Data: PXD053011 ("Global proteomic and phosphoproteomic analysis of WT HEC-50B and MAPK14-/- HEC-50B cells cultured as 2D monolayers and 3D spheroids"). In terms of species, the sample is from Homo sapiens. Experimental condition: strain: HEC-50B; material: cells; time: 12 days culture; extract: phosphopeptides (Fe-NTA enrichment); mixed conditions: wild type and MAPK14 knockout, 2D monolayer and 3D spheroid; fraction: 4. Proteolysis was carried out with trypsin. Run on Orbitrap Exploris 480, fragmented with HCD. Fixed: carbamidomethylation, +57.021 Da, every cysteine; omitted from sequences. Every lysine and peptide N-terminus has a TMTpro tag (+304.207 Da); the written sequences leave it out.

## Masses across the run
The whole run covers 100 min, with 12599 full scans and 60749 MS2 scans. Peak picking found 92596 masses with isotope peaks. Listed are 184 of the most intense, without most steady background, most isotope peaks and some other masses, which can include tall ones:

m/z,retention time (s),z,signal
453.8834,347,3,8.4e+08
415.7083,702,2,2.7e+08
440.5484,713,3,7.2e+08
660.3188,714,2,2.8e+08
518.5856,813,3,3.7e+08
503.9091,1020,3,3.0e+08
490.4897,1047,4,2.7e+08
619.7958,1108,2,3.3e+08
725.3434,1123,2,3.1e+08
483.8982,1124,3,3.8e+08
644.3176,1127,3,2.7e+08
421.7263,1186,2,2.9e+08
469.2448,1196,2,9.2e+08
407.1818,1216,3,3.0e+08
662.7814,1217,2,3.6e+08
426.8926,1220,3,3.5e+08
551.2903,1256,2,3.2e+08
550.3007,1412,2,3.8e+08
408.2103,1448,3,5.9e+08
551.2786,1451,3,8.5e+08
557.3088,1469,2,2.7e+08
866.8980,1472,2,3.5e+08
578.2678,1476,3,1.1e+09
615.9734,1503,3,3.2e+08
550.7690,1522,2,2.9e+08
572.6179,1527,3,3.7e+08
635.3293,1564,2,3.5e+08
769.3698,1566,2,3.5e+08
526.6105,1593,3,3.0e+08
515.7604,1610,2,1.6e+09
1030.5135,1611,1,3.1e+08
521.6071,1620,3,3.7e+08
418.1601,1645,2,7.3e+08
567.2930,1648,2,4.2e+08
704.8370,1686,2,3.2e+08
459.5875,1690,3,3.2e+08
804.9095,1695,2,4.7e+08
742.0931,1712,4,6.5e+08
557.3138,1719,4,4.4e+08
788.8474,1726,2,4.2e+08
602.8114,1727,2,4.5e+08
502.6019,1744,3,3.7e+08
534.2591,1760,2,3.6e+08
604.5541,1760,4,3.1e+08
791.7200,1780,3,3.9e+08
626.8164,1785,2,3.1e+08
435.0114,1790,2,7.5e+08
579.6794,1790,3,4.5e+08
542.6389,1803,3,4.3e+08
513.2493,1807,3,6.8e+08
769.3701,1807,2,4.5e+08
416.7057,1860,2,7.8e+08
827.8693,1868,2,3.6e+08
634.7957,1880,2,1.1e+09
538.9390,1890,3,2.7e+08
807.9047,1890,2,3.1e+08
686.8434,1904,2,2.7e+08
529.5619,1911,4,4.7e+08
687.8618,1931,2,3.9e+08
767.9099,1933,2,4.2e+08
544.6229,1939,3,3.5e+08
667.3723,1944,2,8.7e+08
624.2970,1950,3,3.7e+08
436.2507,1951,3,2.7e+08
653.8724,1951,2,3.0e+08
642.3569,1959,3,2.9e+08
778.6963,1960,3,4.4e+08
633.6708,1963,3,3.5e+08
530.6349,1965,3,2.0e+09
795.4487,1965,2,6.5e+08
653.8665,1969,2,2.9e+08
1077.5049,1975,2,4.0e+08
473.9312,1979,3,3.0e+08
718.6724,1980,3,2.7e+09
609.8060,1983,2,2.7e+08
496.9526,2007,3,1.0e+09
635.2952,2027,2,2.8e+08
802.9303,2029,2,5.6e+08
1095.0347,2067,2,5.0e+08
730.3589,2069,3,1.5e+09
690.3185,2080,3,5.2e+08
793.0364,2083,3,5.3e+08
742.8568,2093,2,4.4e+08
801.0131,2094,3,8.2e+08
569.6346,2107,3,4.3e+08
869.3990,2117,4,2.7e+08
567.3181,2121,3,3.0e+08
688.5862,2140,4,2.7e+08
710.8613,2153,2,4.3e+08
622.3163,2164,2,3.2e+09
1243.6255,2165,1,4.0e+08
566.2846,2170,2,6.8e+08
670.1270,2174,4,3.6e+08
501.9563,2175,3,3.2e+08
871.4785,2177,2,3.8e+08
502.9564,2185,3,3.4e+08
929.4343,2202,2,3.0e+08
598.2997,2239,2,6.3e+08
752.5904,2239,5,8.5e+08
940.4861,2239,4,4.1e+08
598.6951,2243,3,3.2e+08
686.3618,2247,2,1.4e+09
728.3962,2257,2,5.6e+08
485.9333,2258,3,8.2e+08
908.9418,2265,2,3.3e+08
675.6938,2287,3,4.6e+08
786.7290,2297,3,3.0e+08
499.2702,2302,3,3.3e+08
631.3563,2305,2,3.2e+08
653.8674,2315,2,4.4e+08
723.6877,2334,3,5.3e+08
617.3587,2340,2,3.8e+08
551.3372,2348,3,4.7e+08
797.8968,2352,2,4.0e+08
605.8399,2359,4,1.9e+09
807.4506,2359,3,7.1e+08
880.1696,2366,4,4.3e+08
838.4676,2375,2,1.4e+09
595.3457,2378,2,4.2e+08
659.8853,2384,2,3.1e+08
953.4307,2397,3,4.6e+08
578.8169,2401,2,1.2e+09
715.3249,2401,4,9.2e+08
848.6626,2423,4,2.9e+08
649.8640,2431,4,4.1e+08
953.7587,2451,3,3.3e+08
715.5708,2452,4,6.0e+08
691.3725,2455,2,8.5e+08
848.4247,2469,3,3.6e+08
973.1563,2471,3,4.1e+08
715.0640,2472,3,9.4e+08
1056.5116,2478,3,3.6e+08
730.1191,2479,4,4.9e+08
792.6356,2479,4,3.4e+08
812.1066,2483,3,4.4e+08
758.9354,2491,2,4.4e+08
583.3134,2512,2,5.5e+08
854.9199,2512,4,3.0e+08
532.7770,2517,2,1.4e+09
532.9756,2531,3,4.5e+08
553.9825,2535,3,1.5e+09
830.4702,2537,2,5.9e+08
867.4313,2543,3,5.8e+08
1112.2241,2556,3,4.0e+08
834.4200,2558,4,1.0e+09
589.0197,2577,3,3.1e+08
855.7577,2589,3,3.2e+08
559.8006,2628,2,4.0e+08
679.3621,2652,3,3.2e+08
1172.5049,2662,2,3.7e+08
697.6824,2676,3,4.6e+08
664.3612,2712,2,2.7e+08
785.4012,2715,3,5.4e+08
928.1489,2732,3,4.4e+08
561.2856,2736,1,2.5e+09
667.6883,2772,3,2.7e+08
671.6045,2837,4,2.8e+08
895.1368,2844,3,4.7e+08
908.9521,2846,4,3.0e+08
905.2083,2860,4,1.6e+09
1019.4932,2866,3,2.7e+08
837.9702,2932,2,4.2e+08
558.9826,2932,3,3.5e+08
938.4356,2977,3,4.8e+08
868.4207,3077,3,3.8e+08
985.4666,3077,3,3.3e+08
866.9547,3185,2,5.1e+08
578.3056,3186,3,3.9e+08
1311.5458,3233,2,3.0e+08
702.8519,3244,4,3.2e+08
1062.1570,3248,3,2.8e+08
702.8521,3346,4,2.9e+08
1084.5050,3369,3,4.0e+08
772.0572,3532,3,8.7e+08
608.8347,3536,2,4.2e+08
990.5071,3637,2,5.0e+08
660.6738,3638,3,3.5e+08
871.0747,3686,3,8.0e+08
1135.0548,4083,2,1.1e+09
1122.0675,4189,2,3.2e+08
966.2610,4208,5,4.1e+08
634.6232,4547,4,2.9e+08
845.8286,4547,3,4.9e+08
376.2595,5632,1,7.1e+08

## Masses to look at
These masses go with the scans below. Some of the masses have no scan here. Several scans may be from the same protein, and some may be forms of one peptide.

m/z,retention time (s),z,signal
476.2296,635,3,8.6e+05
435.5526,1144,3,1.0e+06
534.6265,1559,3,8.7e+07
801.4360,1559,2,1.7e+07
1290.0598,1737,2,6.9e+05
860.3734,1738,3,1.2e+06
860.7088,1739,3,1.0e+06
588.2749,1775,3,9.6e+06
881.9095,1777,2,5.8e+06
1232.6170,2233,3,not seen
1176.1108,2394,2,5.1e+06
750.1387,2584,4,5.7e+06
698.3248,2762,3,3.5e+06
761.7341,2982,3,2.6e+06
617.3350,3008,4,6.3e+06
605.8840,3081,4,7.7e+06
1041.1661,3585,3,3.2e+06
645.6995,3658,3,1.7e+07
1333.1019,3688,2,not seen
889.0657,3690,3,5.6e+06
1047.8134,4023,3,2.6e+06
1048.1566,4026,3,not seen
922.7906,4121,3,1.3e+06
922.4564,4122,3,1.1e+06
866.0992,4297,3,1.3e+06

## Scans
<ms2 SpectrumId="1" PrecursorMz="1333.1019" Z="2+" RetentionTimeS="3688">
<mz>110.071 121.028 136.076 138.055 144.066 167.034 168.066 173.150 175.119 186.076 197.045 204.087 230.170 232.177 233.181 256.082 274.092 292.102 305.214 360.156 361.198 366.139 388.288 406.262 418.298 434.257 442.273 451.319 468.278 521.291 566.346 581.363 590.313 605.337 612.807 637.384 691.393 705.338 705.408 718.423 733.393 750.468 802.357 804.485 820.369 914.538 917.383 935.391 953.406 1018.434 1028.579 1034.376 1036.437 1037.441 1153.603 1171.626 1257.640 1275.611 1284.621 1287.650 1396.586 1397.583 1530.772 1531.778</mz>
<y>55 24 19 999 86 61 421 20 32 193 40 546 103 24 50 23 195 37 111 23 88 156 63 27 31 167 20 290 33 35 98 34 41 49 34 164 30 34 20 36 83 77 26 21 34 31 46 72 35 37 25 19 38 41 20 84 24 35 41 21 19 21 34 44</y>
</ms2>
Leading candidate: ESSDDDT[+79.9663]PFDGSNYLADK picked at isotope +1
ID confidence: weak, 55%
Close rivals: ESS[+79.9663]DDDTPFDGSNYLADK picked at isotope +1 (weak, 40%)
These differ only in where the modification sits.
Fragment assignments (best match):
Imm-Y 136.076
whole tag 305.214
PFD internal 360.156
a1+ 406.262
b1+ 434.257
y1+ 451.319
b2+ 521.291
y2+ 566.346
b3-H2O+ 590.313
y3+ 637.384
b4-H2O+ 705.338
y4+ 750.468
b5-H2O+ 820.369
b6-H2O+ 935.391
b6+ 953.406
b7-H3PO4+ 1036.437
b7-H3PO4+ isotope 1037.441
y8+ 1171.626
y11+ 1530.772
y11+ isotope 1531.778

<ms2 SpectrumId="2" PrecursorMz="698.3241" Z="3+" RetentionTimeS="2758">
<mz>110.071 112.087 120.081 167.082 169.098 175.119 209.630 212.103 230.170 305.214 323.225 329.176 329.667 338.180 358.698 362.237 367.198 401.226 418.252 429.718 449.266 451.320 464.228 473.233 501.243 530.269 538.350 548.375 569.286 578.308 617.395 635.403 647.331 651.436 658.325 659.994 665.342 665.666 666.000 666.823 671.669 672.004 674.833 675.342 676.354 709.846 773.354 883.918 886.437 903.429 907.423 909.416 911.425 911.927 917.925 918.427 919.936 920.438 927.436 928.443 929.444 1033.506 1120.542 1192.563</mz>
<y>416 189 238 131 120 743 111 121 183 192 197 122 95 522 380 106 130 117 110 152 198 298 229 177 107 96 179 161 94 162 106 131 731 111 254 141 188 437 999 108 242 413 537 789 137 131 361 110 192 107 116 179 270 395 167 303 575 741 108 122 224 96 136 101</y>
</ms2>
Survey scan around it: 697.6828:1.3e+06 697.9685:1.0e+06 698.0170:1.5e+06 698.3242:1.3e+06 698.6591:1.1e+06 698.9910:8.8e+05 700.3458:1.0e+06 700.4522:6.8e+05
Leading candidate: GSES[+79.9663]PNSFLDQESRR
ID confidence: very strong, 99%
Fragment assignments:
Imm-R-NH3 112.087
Imm-F 120.081
y1+ 175.119
y3++ 209.630
whole tag 305.214
y5-H2O++ 329.176
y5-NH3++ 329.667
y5++ 338.180
b1+ 362.237
y3-NH3+ 401.226
y3+ 418.252
b2+ 449.266
QESR internal 501.243
y4-NH3+ 530.269
y9++ 569.286
b3+ 578.308
b4-H3PO4+ 647.331
y5-NH3+ 658.325
precursor-H3PO4+++ 665.666
precursor-H3PO4+++ isotope 666.000
y11++ 674.833
y6-NH3+ 773.354
y7-NH3+ 886.437
y8-NH3+ 1033.506
y9-NH3+ 1120.542

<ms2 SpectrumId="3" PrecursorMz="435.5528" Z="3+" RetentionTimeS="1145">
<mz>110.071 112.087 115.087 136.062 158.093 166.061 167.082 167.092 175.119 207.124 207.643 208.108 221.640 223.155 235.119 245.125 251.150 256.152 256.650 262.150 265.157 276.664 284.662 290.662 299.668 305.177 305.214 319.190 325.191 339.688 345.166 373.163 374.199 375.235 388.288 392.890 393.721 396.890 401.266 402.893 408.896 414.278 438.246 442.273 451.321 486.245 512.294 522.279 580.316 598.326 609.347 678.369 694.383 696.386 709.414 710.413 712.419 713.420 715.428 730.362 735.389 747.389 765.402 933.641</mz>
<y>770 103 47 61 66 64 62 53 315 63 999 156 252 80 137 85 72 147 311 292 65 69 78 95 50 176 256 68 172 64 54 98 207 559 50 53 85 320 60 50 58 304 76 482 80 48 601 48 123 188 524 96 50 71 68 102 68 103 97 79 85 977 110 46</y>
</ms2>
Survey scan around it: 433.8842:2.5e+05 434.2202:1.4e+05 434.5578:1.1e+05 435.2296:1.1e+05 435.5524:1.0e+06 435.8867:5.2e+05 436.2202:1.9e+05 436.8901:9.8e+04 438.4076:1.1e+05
Leading candidate: HSS[+79.9663]PHISR
ID confidence: moderate, 75%
Close rivals: HS[+79.9663]SPHISR (very weak, 25%)
These differ only in where the modification sits.
Fragment assignments (best match):
Imm-H 110.071
Imm-R-NH3 112.087
y1-NH3+ 158.093
y1+ 175.119
PH-CO internal 207.124
b1++ 221.640
HI-CO internal 223.155
PH internal 235.119
y2-NH3+ 245.125
HI internal 251.150
b2-H2O++ 256.152
y4++ 256.650
y2+ 262.150
b2++ 265.157
b3-H3PO4++ 299.668
y5++ 305.177
whole tag 305.214
y6-H3PO4++ 339.688
y3+ 375.235
precursor-H3PO4+++ 402.893
a1+ 414.278
b1+ 442.273
y4+ 512.294
b3-H3PO4+ 598.326
y5+ 609.347
y6-H3PO4+ 678.369
y7-H3PO4+ 765.402

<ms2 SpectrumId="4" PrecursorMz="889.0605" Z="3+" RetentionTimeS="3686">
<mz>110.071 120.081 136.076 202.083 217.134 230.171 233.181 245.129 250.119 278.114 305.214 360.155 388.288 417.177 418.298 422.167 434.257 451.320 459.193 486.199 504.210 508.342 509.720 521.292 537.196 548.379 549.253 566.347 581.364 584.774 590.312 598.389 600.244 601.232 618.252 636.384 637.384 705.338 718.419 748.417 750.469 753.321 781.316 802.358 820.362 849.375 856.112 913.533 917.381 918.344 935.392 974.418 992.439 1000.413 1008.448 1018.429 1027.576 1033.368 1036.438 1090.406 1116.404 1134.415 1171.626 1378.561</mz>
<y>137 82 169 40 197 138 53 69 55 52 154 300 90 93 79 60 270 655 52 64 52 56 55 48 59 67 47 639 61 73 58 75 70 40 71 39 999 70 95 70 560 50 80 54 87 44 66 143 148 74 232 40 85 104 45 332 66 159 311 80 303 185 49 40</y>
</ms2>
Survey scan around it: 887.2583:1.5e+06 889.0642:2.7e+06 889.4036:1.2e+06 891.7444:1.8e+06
Leading candidate: ESS[+79.9663]DDDTPFDGSNYLADK picked at isotope +1
ID confidence: moderate, 75%
Close rivals: ESS[+79.9663]DDDTPFDGSN[+0.9840]YLADK (very weak, 10%); ES[+79.9663]SDDDTPFDGSNYLADK picked at isotope +1 (very weak, 5%)
Fragment assignments (best match):
Imm-F 120.081
Imm-Y 136.076
SN internal 202.083
PF-CO internal 217.134
PF internal 245.129
NY-CO internal 250.119
NY internal 278.114
whole tag 305.214
PFD internal 360.155
PFDG internal 417.177
GSNY internal 422.167
b1+ 434.257
y1+ 451.320
PFDGS internal 504.210
b2+ 521.292
y2+ 566.347
b3-H3PO4+ 590.312
PFDGSN internal 618.252
y3+ 637.384
b4-H3PO4+ 705.338
y4+ 750.469
b5-H3PO4+ 820.362
y5+ 913.533
b5+ 918.344
b6-H3PO4+ 935.392
y6+ 1027.576
b6+ 1033.368
b7-H3PO4+ 1036.438
b7-H2O+ 1116.404
b7+ 1134.415
y8+ 1171.626

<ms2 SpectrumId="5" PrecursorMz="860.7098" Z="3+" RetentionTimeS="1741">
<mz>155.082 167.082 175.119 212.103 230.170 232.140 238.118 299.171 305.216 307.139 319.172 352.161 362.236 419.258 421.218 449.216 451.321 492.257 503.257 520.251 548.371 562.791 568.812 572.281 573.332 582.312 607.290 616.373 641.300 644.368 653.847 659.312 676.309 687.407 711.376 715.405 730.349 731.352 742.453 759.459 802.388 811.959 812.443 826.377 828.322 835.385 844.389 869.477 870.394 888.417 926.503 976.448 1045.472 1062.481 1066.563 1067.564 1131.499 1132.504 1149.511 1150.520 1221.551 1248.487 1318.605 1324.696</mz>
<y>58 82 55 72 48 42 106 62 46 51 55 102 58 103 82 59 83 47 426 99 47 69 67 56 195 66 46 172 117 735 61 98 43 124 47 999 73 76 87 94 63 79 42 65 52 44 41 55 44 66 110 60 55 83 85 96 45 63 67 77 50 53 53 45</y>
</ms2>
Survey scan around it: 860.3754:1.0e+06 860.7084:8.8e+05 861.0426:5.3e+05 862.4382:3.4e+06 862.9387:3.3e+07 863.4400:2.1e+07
Leading candidate: GGPGAAPGGAS[+79.9663]PASSSSAASS[+79.9663]PSSGR picked at isotope +1
ID confidence: strong, 95%
Fragment assignments:
GP internal 155.082
y1+ 175.119
GPG internal 212.103
y2+ 232.140
whole tag 305.216
y3+ 319.172
b1+ 362.236
b2+ 419.258
y5+ 503.257
y6-H3PO4+ 572.281
b4+ 573.332
a5+ 616.373
b5+ 644.368
y7-H3PO4+ 659.312
a6+ 687.407
b6+ 715.405
y8-H3PO4+ 730.349
y8-H3PO4+ isotope 731.352
y8+ 828.322
b8+ 869.477
y10-H3PO4+ 888.417
b9+ 926.503
y12-H3PO4+ 1062.481
b11-H3PO4+ 1066.563
b11-H3PO4+ isotope 1067.564
y13-H3PO4+ 1149.511
y13-H3PO4+ isotope 1150.520

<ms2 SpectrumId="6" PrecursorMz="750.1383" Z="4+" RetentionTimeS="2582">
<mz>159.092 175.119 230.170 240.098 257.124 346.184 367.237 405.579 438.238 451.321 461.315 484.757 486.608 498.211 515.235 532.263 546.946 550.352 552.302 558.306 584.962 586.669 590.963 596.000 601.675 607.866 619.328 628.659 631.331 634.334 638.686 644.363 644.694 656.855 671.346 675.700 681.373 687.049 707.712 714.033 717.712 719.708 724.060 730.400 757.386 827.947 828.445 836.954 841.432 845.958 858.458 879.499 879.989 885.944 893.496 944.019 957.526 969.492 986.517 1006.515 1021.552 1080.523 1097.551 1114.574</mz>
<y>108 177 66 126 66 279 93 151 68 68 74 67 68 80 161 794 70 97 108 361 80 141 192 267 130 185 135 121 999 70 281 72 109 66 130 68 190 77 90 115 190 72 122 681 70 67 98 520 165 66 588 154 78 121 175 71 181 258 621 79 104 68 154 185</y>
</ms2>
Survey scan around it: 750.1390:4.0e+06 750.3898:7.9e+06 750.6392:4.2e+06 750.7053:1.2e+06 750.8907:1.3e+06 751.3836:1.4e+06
Leading candidate: RHKS[+79.9663]DNETNLQQQVVWGNR
ID confidence: very strong, 99%
Fragment assignments:
Imm-W 159.092
y1+ 175.119
QQ internal 257.124
y3+ 346.184
b5+++ 438.238
b1+ 461.315
y4-NH3+ 515.235
y4+ 532.263
b4-H3PO4++ 550.352
b9+++ 590.963
b5-H3PO4++ 607.866
b10+++ 628.659
y5+ 631.331
b5++ 656.855
b12+++ 714.033
y6+ 730.400
b9-H3PO4++ 836.954
y7-NH3+ 841.432
y7+ 858.458
b9++ 885.944
b10-H3PO4++ 893.496
b11-H3PO4++ 957.526
y8-NH3+ 969.492
y8+ 986.517
b11++ 1006.515
b12-H3PO4++ 1021.552
y9-NH3+ 1097.551
y9+ 1114.574

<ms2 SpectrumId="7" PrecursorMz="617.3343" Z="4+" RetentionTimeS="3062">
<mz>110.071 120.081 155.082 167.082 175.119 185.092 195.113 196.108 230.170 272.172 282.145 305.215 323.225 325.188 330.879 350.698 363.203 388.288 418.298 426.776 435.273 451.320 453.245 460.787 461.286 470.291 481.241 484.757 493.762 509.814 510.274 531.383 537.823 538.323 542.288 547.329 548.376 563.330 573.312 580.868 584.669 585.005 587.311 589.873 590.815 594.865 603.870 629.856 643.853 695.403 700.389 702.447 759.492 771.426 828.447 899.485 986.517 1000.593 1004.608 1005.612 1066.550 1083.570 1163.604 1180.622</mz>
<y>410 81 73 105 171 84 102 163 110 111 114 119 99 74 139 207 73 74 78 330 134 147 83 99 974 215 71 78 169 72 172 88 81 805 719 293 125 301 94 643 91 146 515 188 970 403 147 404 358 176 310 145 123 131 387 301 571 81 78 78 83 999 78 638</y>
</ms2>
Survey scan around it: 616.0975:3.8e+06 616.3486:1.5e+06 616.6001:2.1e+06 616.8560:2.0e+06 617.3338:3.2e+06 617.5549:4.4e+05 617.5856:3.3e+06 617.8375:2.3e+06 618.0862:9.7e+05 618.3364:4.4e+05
Leading candidate: KDS[+79.9663]PGIPPSAGAHQLFR
ID confidence: very strong, 99%
Fragment assignments:
Imm-H 110.071
Imm-F 120.081
PG internal 155.082
PS-H2O internal 167.082
y1+ 175.119
PS internal 185.092
PP internal 195.113
PPS internal 282.145
whole tag 305.215
y5++ 350.698
b2++ 426.776
y3+ 435.273
b3-H3PO4++ 461.286
PPSAGA internal 481.241
y9-H2O++ 484.757
y9++ 493.762
b4-H3PO4++ 509.814
b3++ 510.274
b5-H3PO4++ 538.323
y10++ 542.288
y4+ 563.330
b5++ 587.311
y11++ 590.815
b6-H3PO4++ 594.865
b6++ 643.853
y5+ 700.389
y6+ 771.426
y7+ 828.447
y8+ 899.485
y9+ 986.517
y10-NH3+ 1066.550
y10+ 1083.570
y11-NH3+ 1163.604
y11+ 1180.622

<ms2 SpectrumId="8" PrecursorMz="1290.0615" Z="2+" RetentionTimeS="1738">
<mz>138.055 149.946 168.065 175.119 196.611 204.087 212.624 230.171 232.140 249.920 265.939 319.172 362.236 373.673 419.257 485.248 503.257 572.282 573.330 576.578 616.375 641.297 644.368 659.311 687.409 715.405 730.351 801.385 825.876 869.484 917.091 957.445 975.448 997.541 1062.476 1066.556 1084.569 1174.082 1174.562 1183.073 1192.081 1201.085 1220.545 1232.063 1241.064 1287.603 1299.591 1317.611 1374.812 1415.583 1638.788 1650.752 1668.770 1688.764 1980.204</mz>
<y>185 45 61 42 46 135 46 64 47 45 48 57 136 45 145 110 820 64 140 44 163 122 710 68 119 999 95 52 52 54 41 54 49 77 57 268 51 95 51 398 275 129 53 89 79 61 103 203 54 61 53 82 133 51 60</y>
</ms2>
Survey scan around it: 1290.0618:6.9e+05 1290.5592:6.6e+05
Leading candidate: GGPGAAPGGAS[+79.9663]PASSSSAASS[+79.9663]PSSGR
ID confidence: strong, 95%
Fragment assignments:
y1+ 175.119
y2+ 232.140
y3+ 319.172
b1+ 362.236
b2+ 419.257
y5-H2O+ 485.248
y5+ 503.257
y6-H3PO4+ 572.282
b4+ 573.330
a5+ 616.375
b5+ 644.368
y7-H3PO4+ 659.311
a6+ 687.409
b6+ 715.405
y8-H3PO4+ 730.351
y9-H3PO4+ 801.385
b8+ 869.484
y11-H3PO4+ 975.448
b10+ 997.541
y12-H3PO4+ 1062.476
b11-H3PO4+ 1066.556
y14-H3PO4+ 1220.545
precursor-H3PO4++ 1241.064
y15-H3PO4+ 1317.611
y15+ 1415.583

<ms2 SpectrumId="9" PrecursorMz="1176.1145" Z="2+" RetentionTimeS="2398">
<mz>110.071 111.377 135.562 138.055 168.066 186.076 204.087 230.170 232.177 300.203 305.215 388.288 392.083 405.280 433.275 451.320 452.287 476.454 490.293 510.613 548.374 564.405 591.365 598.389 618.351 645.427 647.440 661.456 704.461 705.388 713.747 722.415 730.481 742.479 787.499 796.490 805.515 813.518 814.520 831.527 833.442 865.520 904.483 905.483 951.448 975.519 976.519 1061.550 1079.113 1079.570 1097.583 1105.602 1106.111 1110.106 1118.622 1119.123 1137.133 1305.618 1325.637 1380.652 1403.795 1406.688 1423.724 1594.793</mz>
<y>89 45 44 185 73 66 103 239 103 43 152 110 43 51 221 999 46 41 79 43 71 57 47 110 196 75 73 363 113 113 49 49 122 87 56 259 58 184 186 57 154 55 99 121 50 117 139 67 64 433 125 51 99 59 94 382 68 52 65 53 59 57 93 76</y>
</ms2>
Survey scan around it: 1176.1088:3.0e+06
Leading candidate: QGQSQAASSSSVTS[+79.9663]PIK
ID confidence: strong, 95%
Fragment assignments:
whole tag 305.215
a1+ 405.280
b1+ 433.275
y1+ 451.320
b2+ 490.293
y2+ 564.405
b3+ 618.351
y3+ 661.456
b4+ 705.388
y4-H3PO4+ 730.481
y5-H3PO4+ 831.527
b5+ 833.442
b6+ 904.483
b7+ 975.519
b7+ isotope 976.519
y7-H2O+ 1097.583
b11-H2O+ 1305.618

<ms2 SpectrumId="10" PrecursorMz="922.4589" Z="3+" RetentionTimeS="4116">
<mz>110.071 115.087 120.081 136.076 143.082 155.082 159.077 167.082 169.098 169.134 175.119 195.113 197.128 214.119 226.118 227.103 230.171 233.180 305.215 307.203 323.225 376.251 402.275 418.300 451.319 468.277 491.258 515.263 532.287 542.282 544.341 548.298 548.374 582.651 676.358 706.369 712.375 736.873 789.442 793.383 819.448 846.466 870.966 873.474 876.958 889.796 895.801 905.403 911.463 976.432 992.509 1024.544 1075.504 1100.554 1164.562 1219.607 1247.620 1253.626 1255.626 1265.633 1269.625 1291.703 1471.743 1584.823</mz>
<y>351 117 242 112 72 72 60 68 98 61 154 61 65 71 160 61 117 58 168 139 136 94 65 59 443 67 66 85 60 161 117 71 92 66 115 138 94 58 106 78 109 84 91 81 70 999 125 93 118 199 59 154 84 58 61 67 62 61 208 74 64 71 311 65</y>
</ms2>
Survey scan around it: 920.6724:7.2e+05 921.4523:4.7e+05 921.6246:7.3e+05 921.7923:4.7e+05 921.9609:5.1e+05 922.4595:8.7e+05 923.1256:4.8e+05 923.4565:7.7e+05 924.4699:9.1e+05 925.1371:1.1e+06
Leading candidate: YFS[+79.9663]NERIPPIIEESSSPPYR
ID confidence: very strong, 99%
Fragment assignments:
Imm-F 120.081
Imm-Y 136.076
y1+ 175.119
whole tag 305.215
b1+ 468.277
y4-NH3+ 515.263
y4+ 532.287
b6-H3PO4++ 542.282
y7+ 793.383
y15++ 870.966
b12-H3PO4++ 873.474
precursor-H3PO4+++ 889.796
y8-NH3+ 905.403
y17++ 992.509
y19-H3PO4++ 1100.554
y10+ 1164.562
y13+ 1471.743
y14+ 1584.823

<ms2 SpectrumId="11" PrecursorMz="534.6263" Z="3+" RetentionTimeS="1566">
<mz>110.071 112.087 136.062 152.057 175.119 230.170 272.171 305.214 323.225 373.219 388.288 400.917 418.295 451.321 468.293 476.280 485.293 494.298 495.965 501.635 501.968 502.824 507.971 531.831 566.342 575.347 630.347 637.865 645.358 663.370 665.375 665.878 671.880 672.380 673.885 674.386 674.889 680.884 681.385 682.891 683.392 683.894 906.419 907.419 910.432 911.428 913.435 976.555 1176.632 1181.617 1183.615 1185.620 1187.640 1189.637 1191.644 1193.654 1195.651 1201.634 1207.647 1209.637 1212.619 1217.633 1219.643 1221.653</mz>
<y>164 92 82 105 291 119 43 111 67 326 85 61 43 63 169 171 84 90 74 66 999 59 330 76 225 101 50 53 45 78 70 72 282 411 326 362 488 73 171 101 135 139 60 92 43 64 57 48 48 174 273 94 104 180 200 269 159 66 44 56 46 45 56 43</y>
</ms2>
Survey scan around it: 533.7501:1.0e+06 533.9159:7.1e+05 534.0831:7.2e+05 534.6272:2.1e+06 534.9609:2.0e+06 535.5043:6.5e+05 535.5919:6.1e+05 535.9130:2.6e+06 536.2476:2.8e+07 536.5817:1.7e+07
Leading candidate: GGGPGKS[+79.9663]PTR
ID confidence: very strong, 98%
Fragment assignments:
Imm-R-NH3 112.087
y1+ 175.119
whole tag 305.214
y3+ 373.219
b3+ 476.280
precursor-H3PO4+++ 501.968
b6++ 531.831
b7-H3PO4++ 566.342
b5+ 630.347
y8+ 1183.615
b7-NH3+ 1212.619

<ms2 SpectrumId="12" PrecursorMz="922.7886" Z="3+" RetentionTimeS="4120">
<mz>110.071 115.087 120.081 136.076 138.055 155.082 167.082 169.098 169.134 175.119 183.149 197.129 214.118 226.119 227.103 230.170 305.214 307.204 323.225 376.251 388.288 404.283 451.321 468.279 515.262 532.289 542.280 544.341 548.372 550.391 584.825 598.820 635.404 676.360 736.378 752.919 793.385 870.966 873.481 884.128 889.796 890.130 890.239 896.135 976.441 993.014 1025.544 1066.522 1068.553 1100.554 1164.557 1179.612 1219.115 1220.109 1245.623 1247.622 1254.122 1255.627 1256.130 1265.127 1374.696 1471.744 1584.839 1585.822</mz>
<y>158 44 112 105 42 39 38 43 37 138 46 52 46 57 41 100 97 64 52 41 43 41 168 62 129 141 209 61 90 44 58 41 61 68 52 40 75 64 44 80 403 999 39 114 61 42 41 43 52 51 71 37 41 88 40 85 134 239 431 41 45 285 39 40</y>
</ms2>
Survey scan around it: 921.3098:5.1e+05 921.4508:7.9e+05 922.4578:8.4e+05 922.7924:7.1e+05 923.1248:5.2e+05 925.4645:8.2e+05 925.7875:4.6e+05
Leading candidate: YFS[+79.9663]NERIPPIIEESSSPPYR picked at isotope +1
ID confidence: very strong, 99%
Fragment assignments:
Imm-F 120.081
Imm-Y 136.076
y1+ 175.119
whole tag 305.214
b1+ 468.279
y4-NH3+ 515.262
y4+ 532.289
b6-H3PO4++ 542.280
b7-H3PO4++ 598.820
y13++ 736.378
y7+ 793.385
y15++ 870.966
b12-H3PO4++ 873.481
precursor-H3PO4+++ 889.796
precursor-H3PO4+++ isotope 890.130
b16-H3PO4++ 1068.553
y19-H3PO4++ 1100.554
y10+ 1164.557
y12+ 1374.696
y13+ 1471.744
y14+ 1584.839

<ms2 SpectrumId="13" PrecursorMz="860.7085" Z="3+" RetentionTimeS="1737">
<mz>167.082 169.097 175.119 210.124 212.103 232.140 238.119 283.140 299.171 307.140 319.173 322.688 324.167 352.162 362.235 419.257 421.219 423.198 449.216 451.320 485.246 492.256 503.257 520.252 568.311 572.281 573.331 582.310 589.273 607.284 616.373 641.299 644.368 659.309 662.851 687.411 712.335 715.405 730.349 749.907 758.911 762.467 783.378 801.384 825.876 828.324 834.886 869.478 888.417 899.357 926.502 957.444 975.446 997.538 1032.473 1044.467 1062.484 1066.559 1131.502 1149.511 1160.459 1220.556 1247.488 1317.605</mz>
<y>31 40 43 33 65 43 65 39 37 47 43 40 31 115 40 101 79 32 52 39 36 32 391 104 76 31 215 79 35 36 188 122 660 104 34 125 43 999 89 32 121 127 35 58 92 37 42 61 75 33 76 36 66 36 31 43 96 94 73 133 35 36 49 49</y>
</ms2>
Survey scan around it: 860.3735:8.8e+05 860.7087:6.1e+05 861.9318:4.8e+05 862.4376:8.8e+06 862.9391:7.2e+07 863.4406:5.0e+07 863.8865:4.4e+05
Leading candidate: GGPGAAPGGAS[+79.9663]PASSSSAASS[+79.9663]PSSGR picked at isotope +1
ID confidence: strong, 95%
Fragment assignments:
AP internal 169.097
y1+ 175.119
GPG internal 212.103
y2+ 232.140
GPGA internal 283.140
y3+ 319.173
b1+ 362.235
b2+ 419.257
y5-H2O+ 485.246
y5+ 503.257
y6-H3PO4+ 572.281
b4+ 573.331
a5+ 616.373
b5+ 644.368
y7-H3PO4+ 659.309
a6+ 687.411
b6+ 715.405
y8-H3PO4+ 730.349
y9-H3PO4+ 801.384
y8+ 828.324
b8+ 869.478
y10-H3PO4+ 888.417
y9+ 899.357
b9+ 926.502
y11-H3PO4+ 975.446
b10+ 997.538
y12-H3PO4+ 1062.484
b11-H3PO4+ 1066.559
y13-H3PO4+ 1149.511
y12+ 1160.459
y14-H3PO4+ 1220.556
y13+ 1247.488
y15-H3PO4+ 1317.605

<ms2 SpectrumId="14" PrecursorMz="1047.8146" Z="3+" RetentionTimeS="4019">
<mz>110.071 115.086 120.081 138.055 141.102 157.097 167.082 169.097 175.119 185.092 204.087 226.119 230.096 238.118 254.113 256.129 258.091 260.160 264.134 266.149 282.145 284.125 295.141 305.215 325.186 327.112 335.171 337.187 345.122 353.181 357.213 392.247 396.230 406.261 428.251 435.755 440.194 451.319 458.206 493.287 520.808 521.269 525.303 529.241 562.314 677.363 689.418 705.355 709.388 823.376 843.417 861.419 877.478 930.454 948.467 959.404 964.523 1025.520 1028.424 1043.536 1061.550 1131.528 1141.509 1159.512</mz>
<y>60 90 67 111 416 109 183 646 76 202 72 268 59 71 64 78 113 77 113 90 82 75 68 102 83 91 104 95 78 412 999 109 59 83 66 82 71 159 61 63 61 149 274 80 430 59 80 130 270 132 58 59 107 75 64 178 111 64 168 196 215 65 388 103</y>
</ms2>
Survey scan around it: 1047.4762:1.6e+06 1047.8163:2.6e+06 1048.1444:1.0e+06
Leading candidate: STS[+79.9663]PSDSLPCSLAGS[+79.9663]PAPSPAPSPAPAGL picked at isotope +1
ID confidence: weak, 45%
Close rivals: STS[+79.9663]PSDSLPCSLAGSPAPS[+79.9663]PAPSPAPAGL picked at isotope +1 (very weak, 35%); STS[+79.9663]PSDS[+79.9663]LPCSLAGSPAPSPAPSPAPAGL picked at isotope +1 (very weak, 10%); STS[+79.9663]PSDSLPCS[+79.9663]LAGSPAPSPAPSPAPAGL picked at isotope +1 (very weak, 5%)
These differ only in where the modification sits.
Fragment assignments (best match):
PA-CO internal 141.102
PS-CO internal 157.097
PS-H2O internal 167.082
PA internal 169.097
PS internal 185.092
PAG internal 226.119
PC-CO internal 230.096
APS-H2O internal 238.118
APS internal 256.129
PC internal 258.091
y3+ 260.160
PSP-H2O internal 264.134
PAP internal 266.149
PSP internal 282.145
whole tag 305.215
PCS-H2O internal 327.112
PAPA internal 337.187
PCS internal 345.122
PAPS internal 353.181
y4+ 357.213
b1+ 392.247
y5+ 428.251
SLPC internal 458.206
PAPSPA internal 521.269
y6+ 525.303
PCSLA internal 529.241
b3-H3PO4+ 562.314
y8+ 709.388
b6-H3PO4+ 861.419
y10+ 877.478
b7-H3PO4+ 948.467
b6+ 959.404
b7-H2O+ 1028.424
a8+ 1131.528
b8-H2O+ 1141.509
b8+ 1159.512

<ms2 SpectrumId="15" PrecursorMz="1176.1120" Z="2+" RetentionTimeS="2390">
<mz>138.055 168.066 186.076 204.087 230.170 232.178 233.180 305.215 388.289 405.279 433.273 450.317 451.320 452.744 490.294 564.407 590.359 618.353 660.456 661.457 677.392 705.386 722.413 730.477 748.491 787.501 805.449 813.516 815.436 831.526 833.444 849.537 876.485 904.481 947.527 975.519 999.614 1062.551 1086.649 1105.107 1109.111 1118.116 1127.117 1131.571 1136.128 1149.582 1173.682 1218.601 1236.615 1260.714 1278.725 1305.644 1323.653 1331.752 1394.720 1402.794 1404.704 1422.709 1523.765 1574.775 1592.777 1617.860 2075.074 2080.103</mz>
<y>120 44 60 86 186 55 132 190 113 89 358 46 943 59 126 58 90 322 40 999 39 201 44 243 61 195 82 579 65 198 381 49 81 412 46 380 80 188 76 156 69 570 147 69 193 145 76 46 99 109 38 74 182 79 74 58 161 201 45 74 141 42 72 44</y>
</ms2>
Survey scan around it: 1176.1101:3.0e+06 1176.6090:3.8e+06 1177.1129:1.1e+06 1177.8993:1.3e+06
The same precursor as scan 9 and at about the same time. Shared peaks include scan 9's b3+, b4+, b5+, b6+, b7+, y1+, y2+ and y3+.
Leading candidate: QGQSQAASSSSVTS[+79.9663]PIK
ID confidence: very strong, 98%
Fragment assignments:
whole tag 305.215
a1+ 405.279
b1+ 433.273
y1+ 451.320
b2+ 490.294
y2+ 564.407
a3+ 590.359
b3+ 618.353
y3+ 661.457
a4+ 677.392
b4+ 705.386
y4-H3PO4+ 730.477
a5+ 805.449
b5-H2O+ 815.436
y5-H3PO4+ 831.526
b5+ 833.444
a6+ 876.485
b6+ 904.481
a7+ 947.527
b7+ 975.519
b8+ 1062.551
precursor-H3PO4++ 1127.117
b9-H2O+ 1131.571
b9+ 1149.582
b10-H2O+ 1218.601
b10+ 1236.615
y10-H3PO4+ 1278.725
b11-H2O+ 1305.644
b11+ 1323.653
a12+ 1394.720
b12-H2O+ 1404.704
b12+ 1422.709
b13+ 1523.765
b14-H3PO4+ 1592.777

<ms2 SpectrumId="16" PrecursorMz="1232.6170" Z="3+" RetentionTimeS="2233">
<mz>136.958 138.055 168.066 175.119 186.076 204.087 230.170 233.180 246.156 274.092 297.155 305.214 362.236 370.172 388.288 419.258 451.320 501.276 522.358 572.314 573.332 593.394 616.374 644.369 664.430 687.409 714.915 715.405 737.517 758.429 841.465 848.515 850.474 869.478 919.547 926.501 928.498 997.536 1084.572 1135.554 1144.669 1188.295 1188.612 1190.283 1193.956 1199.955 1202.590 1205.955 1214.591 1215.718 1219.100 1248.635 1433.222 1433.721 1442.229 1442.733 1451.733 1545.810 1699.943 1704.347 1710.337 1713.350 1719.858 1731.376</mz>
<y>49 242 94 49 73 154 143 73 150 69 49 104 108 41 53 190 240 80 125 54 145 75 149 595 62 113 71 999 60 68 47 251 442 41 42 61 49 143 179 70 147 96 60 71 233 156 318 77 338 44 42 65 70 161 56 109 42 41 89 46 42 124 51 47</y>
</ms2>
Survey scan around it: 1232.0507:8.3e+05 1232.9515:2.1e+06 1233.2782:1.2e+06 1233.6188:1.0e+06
Against scan 8, this peptide measures about 1116.72 Da heavier. Shared peaks include scan 8's b1+, b2+, b4+, b5+, b6+, b8+ and b10+.
Leading candidate: GGPGAAPGGASPASSSSAASS[+79.9663]PSSGRAPGAAPSAAAK
ID confidence: strong, 90%
Close rivals: GGPGAAPGGASPASSSSAAS[+79.9663]SPSSGRAPGAAPSAAAK (very weak, 5%)
These differ only in where the modification sits.
Fragment assignments (best match):
PGAA internal 297.155
whole tag 305.214
b1+ 362.236
PGGAS internal 370.172
b2+ 419.258
y1+ 451.320
y2+ 522.358
b4+ 573.332
y3+ 593.394
a5+ 616.374
b5+ 644.369
y4+ 664.430
a6+ 687.409
y13++ 714.915
b6+ 715.405
y14++ 758.429
y16-H2O++ 841.465
y6+ 848.515
y16++ 850.474
b8+ 869.478
y7+ 919.547
b9+ 926.501
y18-H3PO4++ 928.498
b10+ 997.536
b11+ 1084.572
y22++ 1135.554
y10+ 1144.669
precursor-H3PO4+++ 1199.955
y31-H3PO4++ 1442.229
y31-H3PO4++ isotope 1442.733
y16+ 1699.943

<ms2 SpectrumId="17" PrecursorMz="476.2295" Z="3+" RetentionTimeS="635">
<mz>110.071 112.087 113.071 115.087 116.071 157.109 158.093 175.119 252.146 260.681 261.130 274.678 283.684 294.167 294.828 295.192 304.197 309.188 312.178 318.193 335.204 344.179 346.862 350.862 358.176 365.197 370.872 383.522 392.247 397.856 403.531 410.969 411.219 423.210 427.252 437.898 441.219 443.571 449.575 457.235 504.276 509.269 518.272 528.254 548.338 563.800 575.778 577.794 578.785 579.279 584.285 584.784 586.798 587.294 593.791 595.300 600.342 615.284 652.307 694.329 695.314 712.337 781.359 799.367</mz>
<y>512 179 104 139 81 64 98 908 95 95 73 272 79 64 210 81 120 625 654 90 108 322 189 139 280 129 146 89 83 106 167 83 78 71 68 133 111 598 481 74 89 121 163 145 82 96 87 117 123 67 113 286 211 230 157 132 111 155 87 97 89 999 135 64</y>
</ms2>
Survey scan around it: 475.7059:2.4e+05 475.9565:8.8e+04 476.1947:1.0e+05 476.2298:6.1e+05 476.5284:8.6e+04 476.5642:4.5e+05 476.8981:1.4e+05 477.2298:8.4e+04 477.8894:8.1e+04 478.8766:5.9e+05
Leading candidate: SRS[+79.9663]PSSEHR
ID confidence: very strong, 99%
Fragment assignments:
Imm-H 110.071
Imm-R-NH3 112.087
y1-H2O+ 157.109
y1-NH3+ 158.093
y1+ 175.119
b2++ 274.678
y2-H2O+ 294.167
b3-H3PO4++ 309.188
y2+ 312.178
b3++ 358.176
b1+ 392.247
y3-H2O+ 423.210
y3+ 441.219
precursor-H3PO4+++ 443.571
b7-H3PO4++ 509.269
y4+ 528.254
b8-H3PO4++ 577.794
y5+ 615.284
y6-H2O+ 694.329
y6-NH3+ 695.314
y6+ 712.337
y7-H3PO4+ 781.359

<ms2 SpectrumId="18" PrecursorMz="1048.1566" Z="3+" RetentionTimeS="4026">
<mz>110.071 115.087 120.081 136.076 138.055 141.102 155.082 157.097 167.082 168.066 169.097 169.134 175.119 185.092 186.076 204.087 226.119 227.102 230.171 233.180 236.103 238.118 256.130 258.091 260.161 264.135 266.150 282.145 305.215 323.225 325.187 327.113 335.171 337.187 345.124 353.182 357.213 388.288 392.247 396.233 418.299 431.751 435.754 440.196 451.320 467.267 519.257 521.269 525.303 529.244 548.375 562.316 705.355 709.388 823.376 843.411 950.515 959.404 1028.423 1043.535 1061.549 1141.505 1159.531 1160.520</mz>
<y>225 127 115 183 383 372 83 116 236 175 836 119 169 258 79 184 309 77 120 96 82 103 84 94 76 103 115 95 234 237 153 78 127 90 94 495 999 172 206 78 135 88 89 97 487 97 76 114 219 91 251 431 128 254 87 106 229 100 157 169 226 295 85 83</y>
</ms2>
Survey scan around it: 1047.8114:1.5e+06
Leading candidate: STS[+79.9663]PSDSLPCSLAGSPAPS[+79.9663]PAPSPAPAGL picked at isotope +2
ID confidence: moderate, 65%
Close rivals: STS[+79.9663]PSDSLPCSLAGSPAPSPAPS[+79.9663]PAPAGL picked at isotope +2 (very weak, 5%); ST[+79.9663]SPSDSLPCSLAGSPAPS[+79.9663]PAPSPAPAGL picked at isotope +2 (very weak, 5%)
These differ only in where the modification sits.
Fragment assignments (best match):
PAG internal 226.119
SPA-H2O internal 238.118
SPA internal 256.130
y3+ 260.161
PSP-H2O internal 264.135
PAP internal 266.150
PSP internal 282.145
whole tag 305.215
PCS-H2O internal 327.113
PAPA internal 337.187
PCS internal 345.124
SPAP internal 353.182
y4+ 357.213
b1+ 392.247
PAPSPA internal 521.269
y6+ 525.303
PCSLA internal 529.244
b3-H3PO4+ 562.316
y8+ 709.388
b6+ 959.404
b7-H2O+ 1028.423
b8-H3PO4+ 1061.549
b8-H2O+ 1141.505
b8+ 1159.531

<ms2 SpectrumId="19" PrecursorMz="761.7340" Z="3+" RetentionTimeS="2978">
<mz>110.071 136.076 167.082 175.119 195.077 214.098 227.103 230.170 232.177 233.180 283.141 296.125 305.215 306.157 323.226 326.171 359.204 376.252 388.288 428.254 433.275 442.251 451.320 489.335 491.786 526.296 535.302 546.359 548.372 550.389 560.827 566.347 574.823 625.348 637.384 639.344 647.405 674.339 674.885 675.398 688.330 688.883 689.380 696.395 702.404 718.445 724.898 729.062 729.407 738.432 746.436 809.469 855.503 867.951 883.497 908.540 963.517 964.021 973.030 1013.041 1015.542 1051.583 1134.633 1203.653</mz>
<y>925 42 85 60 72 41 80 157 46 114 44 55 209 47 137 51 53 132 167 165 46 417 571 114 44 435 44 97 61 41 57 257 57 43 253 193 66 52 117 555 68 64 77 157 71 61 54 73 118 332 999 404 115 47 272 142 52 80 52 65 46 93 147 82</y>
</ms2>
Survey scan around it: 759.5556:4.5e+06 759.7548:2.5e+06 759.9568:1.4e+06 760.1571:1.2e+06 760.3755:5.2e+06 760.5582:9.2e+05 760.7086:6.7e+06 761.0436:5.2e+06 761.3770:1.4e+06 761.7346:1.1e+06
Leading candidate: ALGEAHVS[+79.9663]PEVATADK
ID confidence: very strong, 99%
Fragment assignments:
Imm-H 110.071
PE internal 227.103
whole tag 305.215
PEV internal 326.171
b1+ 376.252
b6++ 442.251
y1+ 451.320
b2+ 489.335
b7++ 491.786
b8-H3PO4++ 526.296
b3+ 546.359
y2+ 566.347
b9-H3PO4++ 574.823
y3+ 637.384
b10-H3PO4++ 639.344
a4+ 647.405
b4+ 675.398
b10++ 688.330
b11-H3PO4++ 688.883
b11-H3PO4++ isotope 689.380
a5+ 718.445
y4+ 738.432
b5+ 746.436
y5+ 809.469
a6+ 855.503
b15-H3PO4++ 867.951
b6+ 883.497
y6+ 908.540
b8-H3PO4+ 1051.583
y8+ 1134.633
y9-H3PO4+ 1203.653

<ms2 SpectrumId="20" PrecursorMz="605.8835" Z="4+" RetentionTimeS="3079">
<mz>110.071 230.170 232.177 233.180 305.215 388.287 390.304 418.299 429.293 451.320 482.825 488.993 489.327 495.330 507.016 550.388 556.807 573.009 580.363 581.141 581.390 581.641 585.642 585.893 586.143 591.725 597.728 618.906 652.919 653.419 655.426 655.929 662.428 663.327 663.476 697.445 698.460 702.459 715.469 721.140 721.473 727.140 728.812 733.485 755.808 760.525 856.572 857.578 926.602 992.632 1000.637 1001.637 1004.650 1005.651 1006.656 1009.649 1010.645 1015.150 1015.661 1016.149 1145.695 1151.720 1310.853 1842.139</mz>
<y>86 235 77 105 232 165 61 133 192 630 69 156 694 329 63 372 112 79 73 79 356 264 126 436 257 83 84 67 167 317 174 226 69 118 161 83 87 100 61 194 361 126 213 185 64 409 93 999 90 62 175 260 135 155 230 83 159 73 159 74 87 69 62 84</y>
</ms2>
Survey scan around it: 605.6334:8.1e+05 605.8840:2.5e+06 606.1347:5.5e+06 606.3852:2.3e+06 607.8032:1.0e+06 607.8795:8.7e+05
Leading candidate: LNKKS[+79.9663]PPLVK
ID confidence: very strong, 99%
Fragment assignments:
whole tag 305.215
a1+ 390.304
b1+ 418.299
y5++ 429.293
y1+ 451.320
b3++ 482.825
y2+ 550.388
precursor-H3PO4++++ 581.390
precursor-H3PO4++++ isotope 581.641
y3+ 663.476
b5-H3PO4++ 733.485
y4+ 760.525
y5+ 857.578
y6-H3PO4+ 926.602

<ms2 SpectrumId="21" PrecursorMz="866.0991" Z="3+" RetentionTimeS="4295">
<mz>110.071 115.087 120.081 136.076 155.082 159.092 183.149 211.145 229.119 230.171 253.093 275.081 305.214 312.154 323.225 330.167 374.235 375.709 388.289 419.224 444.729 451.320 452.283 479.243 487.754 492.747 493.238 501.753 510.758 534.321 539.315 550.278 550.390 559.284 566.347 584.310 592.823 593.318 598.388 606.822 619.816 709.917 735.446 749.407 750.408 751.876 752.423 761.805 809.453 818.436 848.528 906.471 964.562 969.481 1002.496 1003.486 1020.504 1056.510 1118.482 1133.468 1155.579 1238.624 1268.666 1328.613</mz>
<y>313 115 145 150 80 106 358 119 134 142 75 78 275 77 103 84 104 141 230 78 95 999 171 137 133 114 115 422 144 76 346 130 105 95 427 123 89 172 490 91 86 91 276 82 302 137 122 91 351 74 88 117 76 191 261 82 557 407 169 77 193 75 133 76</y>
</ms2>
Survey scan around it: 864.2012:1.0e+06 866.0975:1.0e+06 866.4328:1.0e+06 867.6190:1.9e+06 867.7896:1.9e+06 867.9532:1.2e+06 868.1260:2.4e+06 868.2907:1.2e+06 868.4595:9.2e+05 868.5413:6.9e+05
Leading candidate: FSPNSS[+79.9663]NPIIVSCGWDK
ID confidence: moderate, 80%
Close rivals: FSPNS[+79.9663]SNPIIVSCGWDK (very weak, 15%)
These differ only in where the modification sits.
Fragment assignments (best match):
Imm-F 120.081
Imm-W 159.092
PI-CO internal 183.149
PI internal 211.145
whole tag 305.214
y1+ 451.320
b1+ 452.283
b2+ 539.315
y2+ 566.347
b4+ 750.408
y3+ 752.423
y4+ 809.453
b6-H3PO4+ 906.471
y5+ 969.481
b7-H3PO4+ 1020.504
y6+ 1056.510
b7+ 1118.482
y7+ 1155.579
y8+ 1268.666
b9+ 1328.613

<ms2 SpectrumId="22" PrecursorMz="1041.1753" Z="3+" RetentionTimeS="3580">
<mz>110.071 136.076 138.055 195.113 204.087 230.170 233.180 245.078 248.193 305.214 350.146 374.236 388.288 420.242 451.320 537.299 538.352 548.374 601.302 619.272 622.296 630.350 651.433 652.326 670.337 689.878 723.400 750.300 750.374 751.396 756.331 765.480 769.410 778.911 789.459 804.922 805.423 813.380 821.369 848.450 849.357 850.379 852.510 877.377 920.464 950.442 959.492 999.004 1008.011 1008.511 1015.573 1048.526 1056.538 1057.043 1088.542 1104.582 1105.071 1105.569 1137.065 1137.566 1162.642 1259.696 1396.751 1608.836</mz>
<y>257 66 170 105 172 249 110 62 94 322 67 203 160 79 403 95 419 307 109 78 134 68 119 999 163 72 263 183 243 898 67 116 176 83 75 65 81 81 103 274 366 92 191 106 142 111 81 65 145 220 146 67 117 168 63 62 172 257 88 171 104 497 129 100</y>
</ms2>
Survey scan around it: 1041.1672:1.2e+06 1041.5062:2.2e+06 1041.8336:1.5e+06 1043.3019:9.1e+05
Leading candidate: S[+79.9663]YDVPPPPM[+15.9949]EPDHPFYSNISK
ID confidence: strong, 90%
Fragment assignments:
Imm-H 110.071
Imm-Y 136.076
PP internal 195.113
whole tag 305.214
PDH internal 350.146
y4-H2O++ 374.236
y1+ 451.320
b2-H3PO4+ 537.299
y2+ 538.352
y8++ 630.350
y3+ 651.433
b3-H3PO4+ 652.326
y9-H2O++ 689.878
b3+ 750.300
b4-H3PO4+ 751.396
y4+ 765.480
y11++ 804.922
y11++ isotope 805.423
b5-H3PO4+ 848.450
y5+ 852.510
precursor-H3PO4+++ 1008.511
y6+ 1015.573
y16-CH4SO++ 1056.538
y16-CH4SO++ isotope 1057.043
y16++ 1088.542
y17-CH4SO++ 1105.071
y17-CH4SO++ isotope 1105.569
y17++ 1137.065
y17++ isotope 1137.566
y7+ 1162.642
y8+ 1259.696
y9+ 1396.751
y11+ 1608.836

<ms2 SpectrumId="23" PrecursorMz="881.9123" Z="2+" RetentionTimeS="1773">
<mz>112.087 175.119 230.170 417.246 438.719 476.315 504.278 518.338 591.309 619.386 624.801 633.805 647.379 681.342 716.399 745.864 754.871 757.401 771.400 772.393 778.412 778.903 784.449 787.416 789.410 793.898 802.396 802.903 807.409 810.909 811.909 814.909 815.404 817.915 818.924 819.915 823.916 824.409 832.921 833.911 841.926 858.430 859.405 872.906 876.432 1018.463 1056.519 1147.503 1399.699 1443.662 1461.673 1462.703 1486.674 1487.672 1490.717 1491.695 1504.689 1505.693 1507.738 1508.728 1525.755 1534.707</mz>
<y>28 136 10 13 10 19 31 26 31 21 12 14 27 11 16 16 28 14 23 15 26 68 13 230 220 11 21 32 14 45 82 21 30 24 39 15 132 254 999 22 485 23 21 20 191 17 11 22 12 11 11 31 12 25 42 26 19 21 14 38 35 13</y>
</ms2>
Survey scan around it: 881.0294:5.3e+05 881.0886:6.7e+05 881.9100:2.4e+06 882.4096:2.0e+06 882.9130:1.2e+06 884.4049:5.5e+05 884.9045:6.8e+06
Leading candidate: GRECS[+79.9663]PTSSLER
ID confidence: very strong, 99%
Fragment assignments:
Imm-R-NH3 112.087
y1+ 175.119
y3+ 417.246
y4+ 504.278
b2+ 518.338
y5+ 591.309
a3+ 619.386
b9-H3PO4++ 624.801
b3+ 647.379
b10-H3PO4++ 681.342
b11-H3PO4++ 745.864
y7-H2O+ 771.400
y7+ 789.410
b4+ 807.409
precursor-H3PO4++ 832.921
y8-H3PO4+ 858.430
precursor-H2O++ 872.906
b5-H3PO4+ 876.432
y9-H3PO4+ 1018.463
y10-H3PO4+ 1147.503
b11-H3PO4+ 1490.717

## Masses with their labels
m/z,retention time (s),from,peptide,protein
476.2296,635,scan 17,SRS[+79.9663]PSSEHR,PHRF1
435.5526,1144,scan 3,HSS[+79.9663]PHISR (site uncertain),CCNT2
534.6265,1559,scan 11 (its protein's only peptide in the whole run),GGGPGKS[+79.9663]PTR,MZT2B (rests on one peptide)
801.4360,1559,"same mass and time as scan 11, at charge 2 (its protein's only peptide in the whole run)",GGGPGKS[+79.9663]PTR,MZT2B (rests on one peptide)
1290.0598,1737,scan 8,GGPGAAPGGAS[+79.9663]PASSSSAASS[+79.9663]PSSGR,KLF16
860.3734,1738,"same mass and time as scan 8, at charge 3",GGPGAAPGGAS[+79.9663]PASSSSAASS[+79.9663]PSSGR,KLF16
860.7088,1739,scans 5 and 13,GGPGAAPGGAS[+79.9663]PASSSSAASS[+79.9663]PSSGR picked at isotope +1,KLF16
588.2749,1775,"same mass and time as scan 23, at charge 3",GRECS[+79.9663]PTSSLER,PHRF1
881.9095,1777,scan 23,GRECS[+79.9663]PTSSLER,PHRF1
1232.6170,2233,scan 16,GGPGAAPGGASPASSSSAASS[+79.9663]PSSGRAPGAAPSAAAK (site uncertain),KLF16
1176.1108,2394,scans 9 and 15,QGQSQAASSSSVTS[+79.9663]PIK,CCNT2
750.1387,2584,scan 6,RHKS[+79.9663]DNETNLQQQVVWGNR,DENND4A
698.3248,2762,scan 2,GSES[+79.9663]PNSFLDQESRR,CNKSR3 (or a close relative)
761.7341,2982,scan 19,ALGEAHVS[+79.9663]PEVATADK,PHRF1
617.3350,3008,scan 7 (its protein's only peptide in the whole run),KDS[+79.9663]PGIPPSAGAHQLFR,RPS6KA1 (rests on one peptide)
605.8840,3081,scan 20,LNKKS[+79.9663]PPLVK,DENND4A
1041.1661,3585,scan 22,S[+79.9663]YDVPPPPM[+15.9949]EPDHPFYSNISK,PGAM1 (or a close relative)
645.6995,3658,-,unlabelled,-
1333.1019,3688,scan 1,ESSDDDT[+79.9663]PFDGSNYLADK picked at isotope +1 (site uncertain),DENND4A
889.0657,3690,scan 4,ESS[+79.9663]DDDTPFDGSNYLADK picked at isotope +1 (modification uncertain),DENND4A
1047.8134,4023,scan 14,STS[+79.9663]PSDSLPCSLAGS[+79.9663]PAPSPAPSPAPAGL picked at isotope +1 (site uncertain),KLF16
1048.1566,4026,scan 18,STS[+79.9663]PSDSLPCSLAGSPAPS[+79.9663]PAPSPAPAGL picked at isotope +2 (uncertain),"KLF16, if the peptide is right"
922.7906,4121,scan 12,YFS[+79.9663]NERIPPIIEESSSPPYR picked at isotope +1,CNKSR3
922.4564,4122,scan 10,YFS[+79.9663]NERIPPIIEESSSPPYR,CNKSR3
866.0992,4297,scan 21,FSPNSS[+79.9663]NPIIVSCGWDK (site uncertain),RACK1

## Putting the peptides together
- Scans 1, 4, 6 and 20: 3 peptides of C-myc promoter-binding protein (DENND4A, Q7Z401). These scans cover residues 1012-1030, 1097-1114 and 1236-1245 of its 1863 residues.
- Scans 2, 10 and 12: 2 peptides of Connector enhancer of kinase suppressor of ras 3 (CNKSR3, Q6P9H4). These scans cover residues 380-394 and 464-483 of its 555 residues. 1 of the peptides could also come from a close relative.
- Scans 3, 9 and 15: 2 peptides of Cyclin-T2 (CCNT2, O60583). These scans cover residues 467-483 and 547-554 of its 730 residues.
- Scans 5, 8, 13, 14 and 16: 3 peptides of Krueppel-like factor 16 (KLF16, Q9BXK1). These scans cover residues 89-125 and 224-252 of its 252 residues. Scan 18 may belong here too.
- Scans 17, 19 and 23: 3 peptides of PHD and RING finger domain-containing protein 1 (PHRF1, Q9P1Y6). These scans cover residues 1120-1131, 1163-1171 and 1222-1237 of its 1649 residues.